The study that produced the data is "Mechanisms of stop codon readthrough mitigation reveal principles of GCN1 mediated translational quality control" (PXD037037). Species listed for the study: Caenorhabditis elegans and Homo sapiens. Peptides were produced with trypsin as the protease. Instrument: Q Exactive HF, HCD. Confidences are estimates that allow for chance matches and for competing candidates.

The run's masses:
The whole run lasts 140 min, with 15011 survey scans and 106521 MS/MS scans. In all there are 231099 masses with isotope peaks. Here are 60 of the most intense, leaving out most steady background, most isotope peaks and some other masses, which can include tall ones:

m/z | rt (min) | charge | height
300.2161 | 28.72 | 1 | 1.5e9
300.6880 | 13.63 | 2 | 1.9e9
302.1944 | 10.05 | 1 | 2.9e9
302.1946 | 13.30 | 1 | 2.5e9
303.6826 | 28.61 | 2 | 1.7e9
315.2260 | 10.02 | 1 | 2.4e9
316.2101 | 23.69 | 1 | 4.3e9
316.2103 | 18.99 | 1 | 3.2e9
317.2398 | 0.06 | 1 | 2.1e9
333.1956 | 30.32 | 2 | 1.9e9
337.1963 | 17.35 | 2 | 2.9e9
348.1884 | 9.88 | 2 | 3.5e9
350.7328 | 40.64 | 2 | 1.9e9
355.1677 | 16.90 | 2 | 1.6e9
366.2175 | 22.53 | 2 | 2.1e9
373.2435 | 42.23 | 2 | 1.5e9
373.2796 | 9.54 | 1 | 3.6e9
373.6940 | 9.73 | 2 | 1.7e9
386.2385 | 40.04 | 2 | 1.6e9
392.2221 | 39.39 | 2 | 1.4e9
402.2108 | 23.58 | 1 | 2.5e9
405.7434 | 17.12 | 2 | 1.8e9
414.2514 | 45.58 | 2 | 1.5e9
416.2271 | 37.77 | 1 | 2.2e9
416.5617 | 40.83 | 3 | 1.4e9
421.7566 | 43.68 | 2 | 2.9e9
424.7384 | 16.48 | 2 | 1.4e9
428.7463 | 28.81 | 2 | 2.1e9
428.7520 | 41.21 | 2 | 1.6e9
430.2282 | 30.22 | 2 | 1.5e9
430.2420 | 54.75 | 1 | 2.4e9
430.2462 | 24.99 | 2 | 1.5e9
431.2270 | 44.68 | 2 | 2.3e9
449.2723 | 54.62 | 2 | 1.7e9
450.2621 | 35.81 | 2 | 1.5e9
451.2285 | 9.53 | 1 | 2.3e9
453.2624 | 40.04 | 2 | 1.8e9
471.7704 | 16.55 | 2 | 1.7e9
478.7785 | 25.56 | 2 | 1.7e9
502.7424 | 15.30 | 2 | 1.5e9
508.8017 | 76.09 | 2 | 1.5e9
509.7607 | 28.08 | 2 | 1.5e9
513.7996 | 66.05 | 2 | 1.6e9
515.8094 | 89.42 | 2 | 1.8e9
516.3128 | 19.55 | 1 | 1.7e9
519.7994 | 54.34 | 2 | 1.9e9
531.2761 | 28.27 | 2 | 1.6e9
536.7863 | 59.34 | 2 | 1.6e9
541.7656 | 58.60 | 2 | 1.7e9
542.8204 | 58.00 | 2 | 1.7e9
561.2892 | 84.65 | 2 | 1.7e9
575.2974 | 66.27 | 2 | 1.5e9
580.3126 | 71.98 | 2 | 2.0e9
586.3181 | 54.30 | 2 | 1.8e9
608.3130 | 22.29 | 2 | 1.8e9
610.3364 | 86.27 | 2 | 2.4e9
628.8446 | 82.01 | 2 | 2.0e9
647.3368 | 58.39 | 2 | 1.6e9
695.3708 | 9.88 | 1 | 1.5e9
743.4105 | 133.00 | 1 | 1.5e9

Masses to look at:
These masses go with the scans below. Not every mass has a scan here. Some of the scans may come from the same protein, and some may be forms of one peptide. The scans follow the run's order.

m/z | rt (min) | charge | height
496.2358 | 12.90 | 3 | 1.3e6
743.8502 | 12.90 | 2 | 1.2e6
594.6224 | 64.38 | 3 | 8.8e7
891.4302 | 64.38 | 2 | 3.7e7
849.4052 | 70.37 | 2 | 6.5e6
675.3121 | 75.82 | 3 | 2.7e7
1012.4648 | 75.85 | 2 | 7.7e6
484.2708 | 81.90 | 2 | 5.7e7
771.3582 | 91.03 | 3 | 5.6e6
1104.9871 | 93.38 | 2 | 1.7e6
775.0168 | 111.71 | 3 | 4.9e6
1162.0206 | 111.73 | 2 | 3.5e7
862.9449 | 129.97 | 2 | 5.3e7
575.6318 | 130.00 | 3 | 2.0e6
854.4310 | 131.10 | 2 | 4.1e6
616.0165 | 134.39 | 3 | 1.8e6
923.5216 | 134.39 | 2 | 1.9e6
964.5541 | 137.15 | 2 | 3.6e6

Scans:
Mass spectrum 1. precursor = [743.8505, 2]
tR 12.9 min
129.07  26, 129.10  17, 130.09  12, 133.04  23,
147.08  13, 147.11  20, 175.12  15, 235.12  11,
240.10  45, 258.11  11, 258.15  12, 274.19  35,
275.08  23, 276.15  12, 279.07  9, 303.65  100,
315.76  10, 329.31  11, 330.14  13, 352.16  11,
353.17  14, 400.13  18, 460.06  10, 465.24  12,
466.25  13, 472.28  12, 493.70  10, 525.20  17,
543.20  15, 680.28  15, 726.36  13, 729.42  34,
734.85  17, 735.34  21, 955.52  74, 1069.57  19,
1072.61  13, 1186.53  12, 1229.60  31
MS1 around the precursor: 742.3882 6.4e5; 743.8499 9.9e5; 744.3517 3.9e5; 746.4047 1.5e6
Suggested sequence: EQC[Carbamidomethyl]NPETRPVEK (almost certain)
Source protein: Zinc finger HIT domain-containing protein 3 (ZNHIT3, Q15649, Homo sapiens)
Fragment annotation: 129.10 (y(1)-H2O); 130.09 (y(1)-NH3); 133.04 (imm(C(cam))); 147.11 (y(1)); 240.10 (b(2)-H2O); 258.11 (b(2)); 258.15 (y(2)-H2O); 275.08 (internal C[Carbamidomethyl]N); 276.15 (y(2)); 400.13 (b(3)-H2O); 472.28 (y(4)); 729.42 (y(6)); 734.85 (prec-H2O^2+); 735.34 (prec-NH3^2+); 955.52 (y(8)); 1069.57 (y(9)); 1229.60 (y(10))

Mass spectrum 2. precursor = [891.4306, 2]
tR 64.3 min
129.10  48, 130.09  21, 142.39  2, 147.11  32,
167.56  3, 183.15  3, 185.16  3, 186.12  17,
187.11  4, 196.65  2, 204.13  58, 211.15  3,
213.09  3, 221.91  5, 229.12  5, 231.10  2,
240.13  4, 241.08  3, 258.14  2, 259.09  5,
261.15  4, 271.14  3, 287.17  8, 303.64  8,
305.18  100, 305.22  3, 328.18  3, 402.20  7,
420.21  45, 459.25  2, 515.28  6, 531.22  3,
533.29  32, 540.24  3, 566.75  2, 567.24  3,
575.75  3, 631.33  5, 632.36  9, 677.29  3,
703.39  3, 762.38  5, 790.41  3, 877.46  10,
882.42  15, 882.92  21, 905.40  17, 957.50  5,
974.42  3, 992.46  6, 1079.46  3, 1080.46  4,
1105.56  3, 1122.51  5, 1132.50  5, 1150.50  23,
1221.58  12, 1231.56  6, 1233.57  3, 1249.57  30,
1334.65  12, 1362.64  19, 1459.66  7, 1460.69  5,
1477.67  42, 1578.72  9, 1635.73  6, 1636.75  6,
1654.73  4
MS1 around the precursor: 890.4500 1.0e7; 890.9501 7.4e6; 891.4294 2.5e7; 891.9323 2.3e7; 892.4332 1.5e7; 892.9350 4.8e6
Suggested sequence: EEFDRLDSSAVLDTGK (almost certain)
Source protein: Leucine-rich PPR motif-containing protein, mitochondrial (LRPPRC, P42704, Homo sapiens)
Fragment annotation: 129.10 (y(1)-H2O); 130.09 (y(1)-NH3); 147.11 (y(1)); 186.12 (y(2)-H2O); 187.11 (y(2)-NH3); 204.13 (y(2)); 229.12 (internal LD); 231.10 (a(2)); 240.13 (internal SAV-H2O); 241.08 (b(2)-H2O); 258.14 (internal SAV); 259.09 (b(2)); 287.17 (y(3)-H2O); 305.18 (y(3)); 328.18 (internal VLD); 402.20 (y(4)-H2O); 420.21 (y(4)); 515.28 (y(5)-H2O); 531.22 (b(9)-H2O^2+); 533.29 (y(5)); 540.24 (b(9)^2+); 566.75 (b(10)-H2O^2+); 567.24 (b(10)-NH3^2+); 575.75 (b(10)^2+); 631.33 (y(12)^2+); 632.36 (y(6)); 677.29 (b(5)); 762.38 (y(14)^2+); 877.46 (y(9)); 882.42 (prec-H2O^2+); 882.92 (prec-NH3^2+); 905.40 (b(7)); 974.42 (b(8)-H2O); 1079.46 (b(9)); 1080.46 (b(9) isotope); 1122.51 (a(10)); 1132.50 (b(10)-H2O); 1150.50 (b(10)); 1231.56 (b(11)-H2O); 1249.57 (b(11)); 1334.65 (a(12)); 1362.64 (b(12)); 1459.66 (b(13)-H2O); 1477.67 (b(13)); 1578.72 (b(14)); 1635.73 (b(15)); 1636.75 (b(15) isotope)

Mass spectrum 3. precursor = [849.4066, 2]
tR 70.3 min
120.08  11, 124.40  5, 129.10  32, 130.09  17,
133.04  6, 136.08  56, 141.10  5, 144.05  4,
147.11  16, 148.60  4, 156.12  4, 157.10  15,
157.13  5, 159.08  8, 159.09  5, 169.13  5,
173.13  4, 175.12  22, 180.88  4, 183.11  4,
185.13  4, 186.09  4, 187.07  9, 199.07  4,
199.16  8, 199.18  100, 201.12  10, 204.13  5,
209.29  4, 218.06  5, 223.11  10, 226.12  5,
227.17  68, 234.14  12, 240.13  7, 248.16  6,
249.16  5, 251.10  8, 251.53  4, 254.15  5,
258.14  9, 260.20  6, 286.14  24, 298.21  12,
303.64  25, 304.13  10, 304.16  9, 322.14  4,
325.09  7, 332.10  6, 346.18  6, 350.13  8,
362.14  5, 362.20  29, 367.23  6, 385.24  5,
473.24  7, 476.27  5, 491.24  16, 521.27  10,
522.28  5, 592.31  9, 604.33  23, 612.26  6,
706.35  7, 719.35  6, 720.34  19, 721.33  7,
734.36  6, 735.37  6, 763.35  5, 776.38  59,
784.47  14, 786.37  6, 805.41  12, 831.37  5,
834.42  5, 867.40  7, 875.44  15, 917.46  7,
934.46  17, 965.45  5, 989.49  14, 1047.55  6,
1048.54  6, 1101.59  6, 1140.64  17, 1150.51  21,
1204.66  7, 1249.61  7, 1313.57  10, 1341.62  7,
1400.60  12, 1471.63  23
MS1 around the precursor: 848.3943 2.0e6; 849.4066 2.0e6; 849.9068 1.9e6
Suggested sequence: LIASYC[Carbamidomethyl]N[Deamidated]VGDIEGASK (almost certain)
Source protein: Leucine-rich PPR motif-containing protein, mitochondrial (LRPPRC, P42704, Homo sapiens)
Fragment annotation: 129.10 (y(1)-H2O); 130.09 (y(1)-NH3); 133.04 (imm(C(cam))); 136.08 (imm(Y)); 147.11 (y(1)); 157.10 (internal VG); 157.13 (internal IA-CO); 159.08 (internal AS); 185.13 (internal IA); 187.07 (internal EG); 199.18 (a(2)); 223.11 (internal SY-CO); 227.17 (b(2)); 234.14 (y(2)); 251.10 (internal SY); 286.14 (internal GDI); 298.21 (b(3)); 362.20 (y(4)); 367.23 (b(4)-H2O); 385.24 (b(4)); 473.24 (y(5)-H2O); 491.24 (y(5)); 604.33 (y(6)); 719.35 (y(7)); 776.38 (y(8)); 875.44 (y(9)); 1150.51 (y(11)); 1313.57 (y(12)); 1400.60 (y(13)); 1471.63 (y(14))

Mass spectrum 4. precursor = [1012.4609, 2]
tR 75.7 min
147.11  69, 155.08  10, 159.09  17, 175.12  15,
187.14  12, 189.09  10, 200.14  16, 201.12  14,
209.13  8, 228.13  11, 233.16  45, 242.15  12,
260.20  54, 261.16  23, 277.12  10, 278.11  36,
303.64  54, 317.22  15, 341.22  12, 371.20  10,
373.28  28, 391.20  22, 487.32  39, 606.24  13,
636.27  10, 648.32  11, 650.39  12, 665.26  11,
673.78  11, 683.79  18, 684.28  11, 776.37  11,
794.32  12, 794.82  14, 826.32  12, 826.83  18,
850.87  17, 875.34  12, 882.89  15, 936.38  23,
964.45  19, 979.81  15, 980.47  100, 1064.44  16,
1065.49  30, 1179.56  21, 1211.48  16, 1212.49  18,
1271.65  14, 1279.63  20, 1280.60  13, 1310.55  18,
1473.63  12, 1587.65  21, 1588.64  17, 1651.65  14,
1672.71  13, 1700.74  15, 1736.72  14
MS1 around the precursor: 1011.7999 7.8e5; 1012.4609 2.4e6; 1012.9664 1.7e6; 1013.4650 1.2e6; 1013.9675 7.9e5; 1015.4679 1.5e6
Suggested sequence: LFEC[Carbamidomethyl]DRDQM[Oxidation]YYNLLK (almost certain)
Source protein: Leucine-rich PPR motif-containing protein, mitochondrial (LRPPRC, P42704, Homo sapiens)
Fragment annotation: 147.11 (y(1)); 233.16 (a(2)); 260.20 (y(2)); 261.16 (b(2)); 341.22 (internal NLL); 373.28 (y(3)); 391.20 (internal YNL); 487.32 (y(4)); 606.24 (b(9)^2+); 650.39 (y(5)); 665.26 (b(5)); 826.32 (b(12)^2+); 826.83 (b(12)^2+ isotope); 882.89 (b(13)^2+); 936.38 (b(7)); 980.47 (prec-CH4SO^2+); 1064.44 (b(8)); 1211.48 (b(9)); 1212.49 (b(9) isotope); 1310.55 (b(10)-CH4SO); 1587.65 (b(12)-CH4SO); 1651.65 (b(12)); 1700.74 (b(13)-CH4SO)

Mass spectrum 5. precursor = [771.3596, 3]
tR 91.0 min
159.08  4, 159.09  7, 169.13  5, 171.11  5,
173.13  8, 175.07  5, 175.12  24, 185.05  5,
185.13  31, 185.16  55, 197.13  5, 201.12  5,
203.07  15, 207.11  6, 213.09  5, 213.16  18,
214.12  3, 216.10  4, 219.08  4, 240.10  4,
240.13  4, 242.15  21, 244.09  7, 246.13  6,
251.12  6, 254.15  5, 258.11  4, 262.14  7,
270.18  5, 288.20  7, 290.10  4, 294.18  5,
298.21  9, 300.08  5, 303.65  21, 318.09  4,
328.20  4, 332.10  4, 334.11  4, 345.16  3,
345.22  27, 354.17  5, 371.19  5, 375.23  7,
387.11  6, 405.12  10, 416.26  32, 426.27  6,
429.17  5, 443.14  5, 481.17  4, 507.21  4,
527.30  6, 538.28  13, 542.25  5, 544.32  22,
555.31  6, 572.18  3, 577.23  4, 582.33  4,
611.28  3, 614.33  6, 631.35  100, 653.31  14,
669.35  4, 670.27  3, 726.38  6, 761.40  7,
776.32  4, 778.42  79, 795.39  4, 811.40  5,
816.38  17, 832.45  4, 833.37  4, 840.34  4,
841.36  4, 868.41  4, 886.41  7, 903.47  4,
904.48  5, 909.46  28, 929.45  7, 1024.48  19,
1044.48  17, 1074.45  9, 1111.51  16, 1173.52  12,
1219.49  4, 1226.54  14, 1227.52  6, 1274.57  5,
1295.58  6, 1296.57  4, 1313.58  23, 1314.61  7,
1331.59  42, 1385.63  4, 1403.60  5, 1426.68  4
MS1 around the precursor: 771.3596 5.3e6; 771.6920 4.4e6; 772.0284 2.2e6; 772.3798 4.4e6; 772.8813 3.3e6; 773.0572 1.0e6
Suggested sequence: AILQENGC[Carbamidomethyl]LSDSDMFSQAGLR (almost certain)
Source protein: Leucine-rich PPR motif-containing protein, mitochondrial (LRPPRC, P42704, Homo sapiens)
Fragment annotation: 171.11 (internal GL); 173.13 (internal LS-CO); 175.07 (internal SD-CO); 175.12 (y(1)); 185.05 (internal SD-H2O); 185.13 (b(2)); 201.12 (internal LS); 203.07 (internal SD); 216.10 (internal SQ); 242.15 (internal LQ); 244.09 (internal EN); 288.20 (y(2)); 290.10 (internal SDS); 298.21 (b(3)); 300.08 (internal DSD-H2O); 318.09 (internal DSD); 328.20 (y(3)-NH3); 332.10 (internal NGC[Carbamidomethyl]); 334.11 (internal SDM); 345.22 (y(3)); 371.19 (internal LQE); 405.12 (internal SDSD); 416.26 (y(4)); 426.27 (b(4)); 527.30 (y(5)-NH3); 538.28 (b(5)-NH3); 544.32 (y(5)); 555.31 (b(5)); 614.33 (y(6)-NH3); 631.35 (y(6)); 669.35 (b(6)); 726.38 (b(7)); 761.40 (y(7)-NH3); 778.42 (y(7)); 868.41 (b(8)-H2O); 886.41 (b(8)); 909.46 (y(8)); 1024.48 (y(9)); 1111.51 (y(10)); 1226.54 (y(11)); 1295.58 (y(12)-H2O); 1313.58 (y(12)); 1403.60 (b(13)); 1426.68 (y(13))

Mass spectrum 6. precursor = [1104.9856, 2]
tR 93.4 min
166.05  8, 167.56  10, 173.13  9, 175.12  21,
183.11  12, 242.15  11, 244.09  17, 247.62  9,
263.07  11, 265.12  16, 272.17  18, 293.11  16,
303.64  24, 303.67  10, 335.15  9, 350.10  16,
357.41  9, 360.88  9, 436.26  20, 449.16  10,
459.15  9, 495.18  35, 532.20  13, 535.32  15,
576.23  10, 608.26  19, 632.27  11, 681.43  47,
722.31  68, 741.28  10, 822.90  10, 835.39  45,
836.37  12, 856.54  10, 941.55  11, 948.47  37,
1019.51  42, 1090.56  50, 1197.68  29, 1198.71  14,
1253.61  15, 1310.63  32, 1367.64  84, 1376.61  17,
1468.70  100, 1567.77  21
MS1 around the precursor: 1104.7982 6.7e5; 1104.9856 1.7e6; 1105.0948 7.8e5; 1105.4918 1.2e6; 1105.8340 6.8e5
Suggested sequence: YESDM[Oxidation]VTGGYAALINLC[Carbamidomethyl]C[Carbamidomethyl]R (almost certain)
Source protein: Leucine-rich PPR motif-containing protein, mitochondrial (LRPPRC, P42704, Homo sapiens)
Fragment annotation: 175.12 (y(1)); 263.07 (internal DM[Oxidation]); 265.12 (a(2)); 293.11 (b(2)); 335.15 (y(2)); 350.10 (internal SDM[Oxidation]); 495.18 (b(4)); 608.26 (y(4)); 722.31 (y(5)); 741.28 (b(6)); 835.39 (y(6)); 948.47 (y(7)); 1019.51 (y(8)); 1090.56 (y(9)); 1253.61 (y(10)); 1310.63 (y(11)); 1367.64 (y(12)); 1468.70 (y(13)); 1567.77 (y(14))

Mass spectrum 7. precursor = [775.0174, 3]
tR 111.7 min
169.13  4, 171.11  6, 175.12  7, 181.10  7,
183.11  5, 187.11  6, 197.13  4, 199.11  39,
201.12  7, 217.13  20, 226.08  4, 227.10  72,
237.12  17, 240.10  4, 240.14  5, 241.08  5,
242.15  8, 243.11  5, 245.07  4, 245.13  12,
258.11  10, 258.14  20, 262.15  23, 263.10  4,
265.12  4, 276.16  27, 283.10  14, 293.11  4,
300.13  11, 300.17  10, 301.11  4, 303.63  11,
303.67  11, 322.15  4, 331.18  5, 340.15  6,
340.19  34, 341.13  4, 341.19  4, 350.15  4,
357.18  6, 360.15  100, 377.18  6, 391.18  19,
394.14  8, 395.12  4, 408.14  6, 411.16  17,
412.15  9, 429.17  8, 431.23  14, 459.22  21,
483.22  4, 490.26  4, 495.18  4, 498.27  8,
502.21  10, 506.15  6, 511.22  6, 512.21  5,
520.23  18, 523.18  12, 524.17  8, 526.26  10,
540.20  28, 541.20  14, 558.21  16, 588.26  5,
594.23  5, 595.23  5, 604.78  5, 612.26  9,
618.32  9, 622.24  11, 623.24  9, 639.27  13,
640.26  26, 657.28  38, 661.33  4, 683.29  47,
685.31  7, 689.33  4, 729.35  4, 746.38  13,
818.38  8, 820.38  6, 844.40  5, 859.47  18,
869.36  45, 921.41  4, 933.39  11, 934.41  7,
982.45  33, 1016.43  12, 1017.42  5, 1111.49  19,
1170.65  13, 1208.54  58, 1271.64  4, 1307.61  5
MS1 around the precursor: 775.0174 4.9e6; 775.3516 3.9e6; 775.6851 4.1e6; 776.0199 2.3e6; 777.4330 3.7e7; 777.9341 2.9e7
Suggested sequence: EGNQEVPFDVPELWYEDEK (almost certain)
Source protein: Leucine-rich PPR motif-containing protein, mitochondrial (LRPPRC, P42704, Homo sapiens)
Fragment annotation: 258.14 (y(2)-H2O); 276.16 (y(2)); 283.10 (b(3)-H2O); 300.13 (internal GNQ); 301.11 (b(3)); 340.19 (internal PEL); 357.18 (internal QEV); 360.15 (internal PFD); 391.18 (y(3)); 408.14 (internal YED); 411.16 (b(4)-H2O); 412.15 (b(4)-NH3); 429.17 (b(4)); 459.22 (internal VPFD); 483.22 (y(7)-NH3^2+); 502.21 (y(4)-H2O); 520.23 (y(4)); 526.26 (internal PELW); 540.20 (b(5)-H2O); 558.21 (b(5)); 604.78 (y(9)^2+); 639.27 (b(6)-H2O); 640.26 (b(6)-NH3); 657.28 (b(6)); 683.29 (y(5)); 685.31 (internal PFDVPE); 689.33 (internal PELWY); 869.36 (y(6)); 982.45 (y(7)); 1016.43 (b(9)); 1111.49 (y(8)); 1208.54 (y(9)); 1307.61 (y(10))

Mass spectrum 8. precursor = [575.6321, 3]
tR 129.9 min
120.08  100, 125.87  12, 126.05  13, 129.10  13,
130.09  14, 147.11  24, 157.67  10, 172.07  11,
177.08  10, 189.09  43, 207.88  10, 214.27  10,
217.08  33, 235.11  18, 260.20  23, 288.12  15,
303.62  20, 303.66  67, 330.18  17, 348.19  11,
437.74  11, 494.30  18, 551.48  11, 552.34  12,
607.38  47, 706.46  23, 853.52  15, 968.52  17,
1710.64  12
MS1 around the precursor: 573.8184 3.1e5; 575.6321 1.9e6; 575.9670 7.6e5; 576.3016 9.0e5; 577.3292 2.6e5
Suggested sequence: SEAANGNLDFVLSFLK (almost certain)
Source protein: Leucine-rich PPR motif-containing protein, mitochondrial (LRPPRC, P42704, Homo sapiens)
Fragment annotation: 120.08 (imm(F)); 129.10 (y(1)-H2O); 130.09 (y(1)-NH3); 147.11 (y(1)); 172.07 (internal NG); 189.09 (a(2)); 217.08 (b(2)); 235.11 (internal SF); 260.20 (y(2)); 288.12 (b(3)); 330.18 (internal LSF-H2O); 348.19 (internal LSF); 494.30 (y(4)); 607.38 (y(5)); 706.46 (y(6)); 853.52 (y(7))

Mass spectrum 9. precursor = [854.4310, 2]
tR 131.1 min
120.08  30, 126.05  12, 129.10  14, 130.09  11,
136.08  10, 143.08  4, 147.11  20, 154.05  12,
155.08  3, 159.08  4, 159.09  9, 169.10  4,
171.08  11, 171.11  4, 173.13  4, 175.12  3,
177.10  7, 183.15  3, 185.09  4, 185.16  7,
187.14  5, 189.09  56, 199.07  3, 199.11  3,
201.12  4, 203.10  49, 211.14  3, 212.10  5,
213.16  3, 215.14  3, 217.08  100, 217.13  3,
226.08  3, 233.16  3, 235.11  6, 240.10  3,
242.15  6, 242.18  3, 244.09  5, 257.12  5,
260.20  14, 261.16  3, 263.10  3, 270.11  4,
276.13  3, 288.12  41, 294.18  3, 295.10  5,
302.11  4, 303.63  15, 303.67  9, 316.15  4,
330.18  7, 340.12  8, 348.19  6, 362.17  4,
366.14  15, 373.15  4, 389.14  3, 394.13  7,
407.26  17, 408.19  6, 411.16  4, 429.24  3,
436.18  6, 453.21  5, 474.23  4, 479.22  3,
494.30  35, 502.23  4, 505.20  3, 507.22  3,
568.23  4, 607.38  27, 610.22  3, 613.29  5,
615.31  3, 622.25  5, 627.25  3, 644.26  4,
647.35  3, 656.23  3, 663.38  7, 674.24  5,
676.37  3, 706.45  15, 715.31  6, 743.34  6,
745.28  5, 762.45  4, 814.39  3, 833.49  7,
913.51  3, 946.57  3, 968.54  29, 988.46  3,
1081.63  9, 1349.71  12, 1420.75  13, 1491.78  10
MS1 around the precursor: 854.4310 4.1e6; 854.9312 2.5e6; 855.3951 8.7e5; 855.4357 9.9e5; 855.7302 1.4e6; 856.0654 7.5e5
Suggested sequence: SEAAN[Ammonia-loss]GNLDFVLSFLK (less likely); or SEAANGN[Ammonia-loss]LDFVLSFLK (less likely)
Source protein: Leucine-rich PPR motif-containing protein, mitochondrial (LRPPRC, P42704, Homo sapiens), if the peptide is right
Fragment annotation under the best match: 120.08 (imm(F)); 129.10 (y(1)-H2O); 130.09 (y(1)-NH3); 143.08 (internal AA); 147.11 (y(1)); 173.13 (internal LS-CO); 185.16 (internal VL-CO); 189.09 (a(2)); 199.07 (b(2)-H2O); 201.12 (internal LS); 213.16 (internal VL); 217.08 (b(2)); 226.08 (internal AN[Ammonia-loss]G); 233.16 (internal FL-CO); 235.11 (internal SF); 240.10 (internal AAN[Ammonia-loss]); 242.18 (y(2)-H2O); 260.20 (y(2)); 261.16 (internal FL); 263.10 (internal DF); 270.11 (b(3)-H2O); 288.12 (b(3)); 330.18 (internal LSF-H2O); 340.12 (internal AN[Ammonia-loss]GN); 348.19 (internal LSF); 362.17 (internal DFV); 407.26 (y(3)); 494.30 (y(4)); 607.38 (y(5)); 706.45 (y(6)); 968.54 (y(8)); 1081.63 (y(9)); 1349.71 (y(12)); 1420.75 (y(13)); 1491.78 (y(14))

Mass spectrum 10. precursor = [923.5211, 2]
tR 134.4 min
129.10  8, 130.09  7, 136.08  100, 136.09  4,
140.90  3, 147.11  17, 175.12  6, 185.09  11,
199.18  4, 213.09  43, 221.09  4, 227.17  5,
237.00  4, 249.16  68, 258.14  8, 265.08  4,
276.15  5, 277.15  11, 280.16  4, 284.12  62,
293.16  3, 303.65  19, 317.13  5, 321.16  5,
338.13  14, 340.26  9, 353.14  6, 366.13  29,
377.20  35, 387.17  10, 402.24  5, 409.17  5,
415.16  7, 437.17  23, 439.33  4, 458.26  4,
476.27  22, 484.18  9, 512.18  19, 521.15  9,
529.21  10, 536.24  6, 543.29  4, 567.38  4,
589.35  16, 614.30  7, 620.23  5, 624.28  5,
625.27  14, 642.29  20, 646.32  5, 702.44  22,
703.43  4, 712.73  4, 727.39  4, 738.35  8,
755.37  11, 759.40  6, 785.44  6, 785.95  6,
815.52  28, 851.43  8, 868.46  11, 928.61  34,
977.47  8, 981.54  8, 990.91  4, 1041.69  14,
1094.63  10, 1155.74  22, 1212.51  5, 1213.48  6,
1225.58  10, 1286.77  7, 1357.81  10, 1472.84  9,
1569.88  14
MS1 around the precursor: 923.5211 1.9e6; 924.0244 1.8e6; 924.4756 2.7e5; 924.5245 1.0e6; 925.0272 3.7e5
Suggested sequence: YIPDAMNLILLLVTEK (almost certain)
Source protein: Leucine-rich PPR motif-containing protein, mitochondrial (LRPPRC, P42704, Homo sapiens)
Fragment annotation: 129.10 (y(1)-H2O); 130.09 (y(1)-NH3); 136.08 (imm(Y)); 147.11 (y(1)); 185.09 (internal PD-CO); 199.18 (internal LI-CO); 213.09 (internal PD); 227.17 (internal LI); 249.16 (a(2)); 258.14 (y(2)-H2O); 276.15 (y(2)); 277.15 (b(2)); 284.12 (internal PDA); 317.13 (internal AMN); 340.26 (internal LIL); 377.20 (y(3)); 415.16 (internal PDAM); 439.33 (internal LLLV); 458.26 (y(4)-H2O); 476.27 (y(4)); 529.21 (internal PDAMN); 589.35 (y(5)); 642.29 (internal PDAMNL); 702.44 (y(6)); 785.44 (y(14)^2+); 785.95 (y(14)^2+ isotope); 815.52 (y(7)); 928.61 (y(8)); 1041.69 (y(9)); 1155.74 (y(10)); 1286.77 (y(11)); 1357.81 (y(12)); 1472.84 (y(13)); 1569.88 (y(14))

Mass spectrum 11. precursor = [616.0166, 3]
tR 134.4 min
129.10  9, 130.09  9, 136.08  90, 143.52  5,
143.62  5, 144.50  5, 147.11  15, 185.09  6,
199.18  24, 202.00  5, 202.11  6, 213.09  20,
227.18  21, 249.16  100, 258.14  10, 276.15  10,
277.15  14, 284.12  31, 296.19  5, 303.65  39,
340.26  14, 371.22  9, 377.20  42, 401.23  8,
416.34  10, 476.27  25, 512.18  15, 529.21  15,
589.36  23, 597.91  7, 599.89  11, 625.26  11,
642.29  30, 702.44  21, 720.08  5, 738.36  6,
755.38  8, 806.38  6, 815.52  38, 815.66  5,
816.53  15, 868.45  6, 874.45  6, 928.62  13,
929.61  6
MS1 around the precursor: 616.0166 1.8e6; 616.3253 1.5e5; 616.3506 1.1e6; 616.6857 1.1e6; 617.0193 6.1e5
Same neutral mass as scan 10, in a different charge state and at about the same time. The peaks in common include that scan's y(1), y(2), y(3), y(4), y(5), y(6), y(7) and y(8).
Suggested sequence: YIPDAMNLILLLVTEK (almost certain)
Source protein: Leucine-rich PPR motif-containing protein, mitochondrial (LRPPRC, P42704, Homo sapiens)
Fragment annotation: 129.10 (y(1)-H2O); 130.09 (y(1)-NH3); 136.08 (imm(Y)); 147.11 (y(1)); 185.09 (internal PD-CO); 199.18 (internal LI-CO); 213.09 (internal PD); 227.18 (internal LI); 249.16 (a(2)); 258.14 (y(2)-H2O); 276.15 (y(2)); 277.15 (b(2)); 284.12 (internal PDA); 340.26 (internal LIL); 377.20 (y(3)); 476.27 (y(4)); 529.21 (internal PDAMN); 589.36 (y(5)); 642.29 (internal PDAMNL); 702.44 (y(6)); 815.52 (y(7)); 928.62 (y(8))

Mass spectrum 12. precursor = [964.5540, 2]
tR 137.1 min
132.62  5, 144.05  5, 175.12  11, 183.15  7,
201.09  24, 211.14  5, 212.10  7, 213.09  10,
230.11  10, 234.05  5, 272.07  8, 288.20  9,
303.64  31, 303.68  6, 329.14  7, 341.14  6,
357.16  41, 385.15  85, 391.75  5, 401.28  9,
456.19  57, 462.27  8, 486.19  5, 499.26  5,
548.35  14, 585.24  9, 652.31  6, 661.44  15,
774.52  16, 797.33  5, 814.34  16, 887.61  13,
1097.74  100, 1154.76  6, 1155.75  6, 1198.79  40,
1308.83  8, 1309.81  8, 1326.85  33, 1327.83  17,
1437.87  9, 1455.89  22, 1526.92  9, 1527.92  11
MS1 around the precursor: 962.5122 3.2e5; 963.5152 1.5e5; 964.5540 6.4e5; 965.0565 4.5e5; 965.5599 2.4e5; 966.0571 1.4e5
Suggested sequence: C[Carbamidomethyl]GAIAEQTPILLLFLLR (almost certain)
Source protein: Leucine-rich PPR motif-containing protein, mitochondrial (LRPPRC, P42704, Homo sapiens)
Fragment annotation: 175.12 (y(1)); 201.09 (internal AE); 212.10 (internal QT-H2O); 230.11 (internal QT); 288.20 (y(2)); 329.14 (internal AEQ); 401.28 (y(3)); 548.35 (y(4)); 661.44 (y(5)); 774.52 (y(6)); 814.34 (b(8)-NH3); 887.61 (y(7)); 1097.74 (y(9)); 1198.79 (y(10)); 1308.83 (y(11)-H2O); 1309.81 (y(11)-NH3); 1326.85 (y(11)); 1437.87 (y(12)-H2O); 1455.89 (y(12)); 1526.92 (y(13)); 1527.92 (y(13) isotope)

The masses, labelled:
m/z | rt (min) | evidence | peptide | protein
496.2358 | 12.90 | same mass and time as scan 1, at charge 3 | EQC[Carbamidomethyl]NPETRPVEK | ZNHIT3
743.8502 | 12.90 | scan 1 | EQC[Carbamidomethyl]NPETRPVEK | ZNHIT3
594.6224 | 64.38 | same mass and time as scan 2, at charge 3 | EEFDRLDSSAVLDTGK | LRPPRC
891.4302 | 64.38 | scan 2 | EEFDRLDSSAVLDTGK | LRPPRC
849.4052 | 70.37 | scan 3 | LIASYC[Carbamidomethyl]N[Deamidated]VGDIEGASK | LRPPRC
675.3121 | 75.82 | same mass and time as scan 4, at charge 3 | LFEC[Carbamidomethyl]DRDQM[Oxidation]YYNLLK | LRPPRC
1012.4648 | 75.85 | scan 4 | LFEC[Carbamidomethyl]DRDQM[Oxidation]YYNLLK | LRPPRC
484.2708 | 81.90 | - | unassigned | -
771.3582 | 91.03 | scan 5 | AILQENGC[Carbamidomethyl]LSDSDMFSQAGLR | LRPPRC
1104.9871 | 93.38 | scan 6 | YESDM[Oxidation]VTGGYAALINLC[Carbamidomethyl]C[Carbamidomethyl]R | LRPPRC
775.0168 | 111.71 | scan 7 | EGNQEVPFDVPELWYEDEK | LRPPRC
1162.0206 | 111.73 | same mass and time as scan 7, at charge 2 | EGNQEVPFDVPELWYEDEK | LRPPRC
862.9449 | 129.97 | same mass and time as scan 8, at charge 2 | SEAANGNLDFVLSFLK | LRPPRC
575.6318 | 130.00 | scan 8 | SEAANGNLDFVLSFLK | LRPPRC
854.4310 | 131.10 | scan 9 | SEAAN[Ammonia-loss]GNLDFVLSFLK (only a guess) | LRPPRC, if the peptide is right
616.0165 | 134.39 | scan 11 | YIPDAMNLILLLVTEK | LRPPRC
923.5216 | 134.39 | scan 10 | YIPDAMNLILLLVTEK | LRPPRC
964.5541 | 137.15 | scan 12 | C[Carbamidomethyl]GAIAEQTPILLLFLLR | LRPPRC

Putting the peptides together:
- Scans 2, 3, 4, 5, 6, 7, 8, 10, 11 and 12: 9 peptides of Leucine-rich PPR motif-containing protein, mitochondrial (LRPPRC, P42704, Homo sapiens). These scans cover residues 203-218, 334-349, 493-529, 705-723, 735-750, 949-963, 1002-1020 and 1277-1293 of its 1394 residues. Scan 9 may belong here too.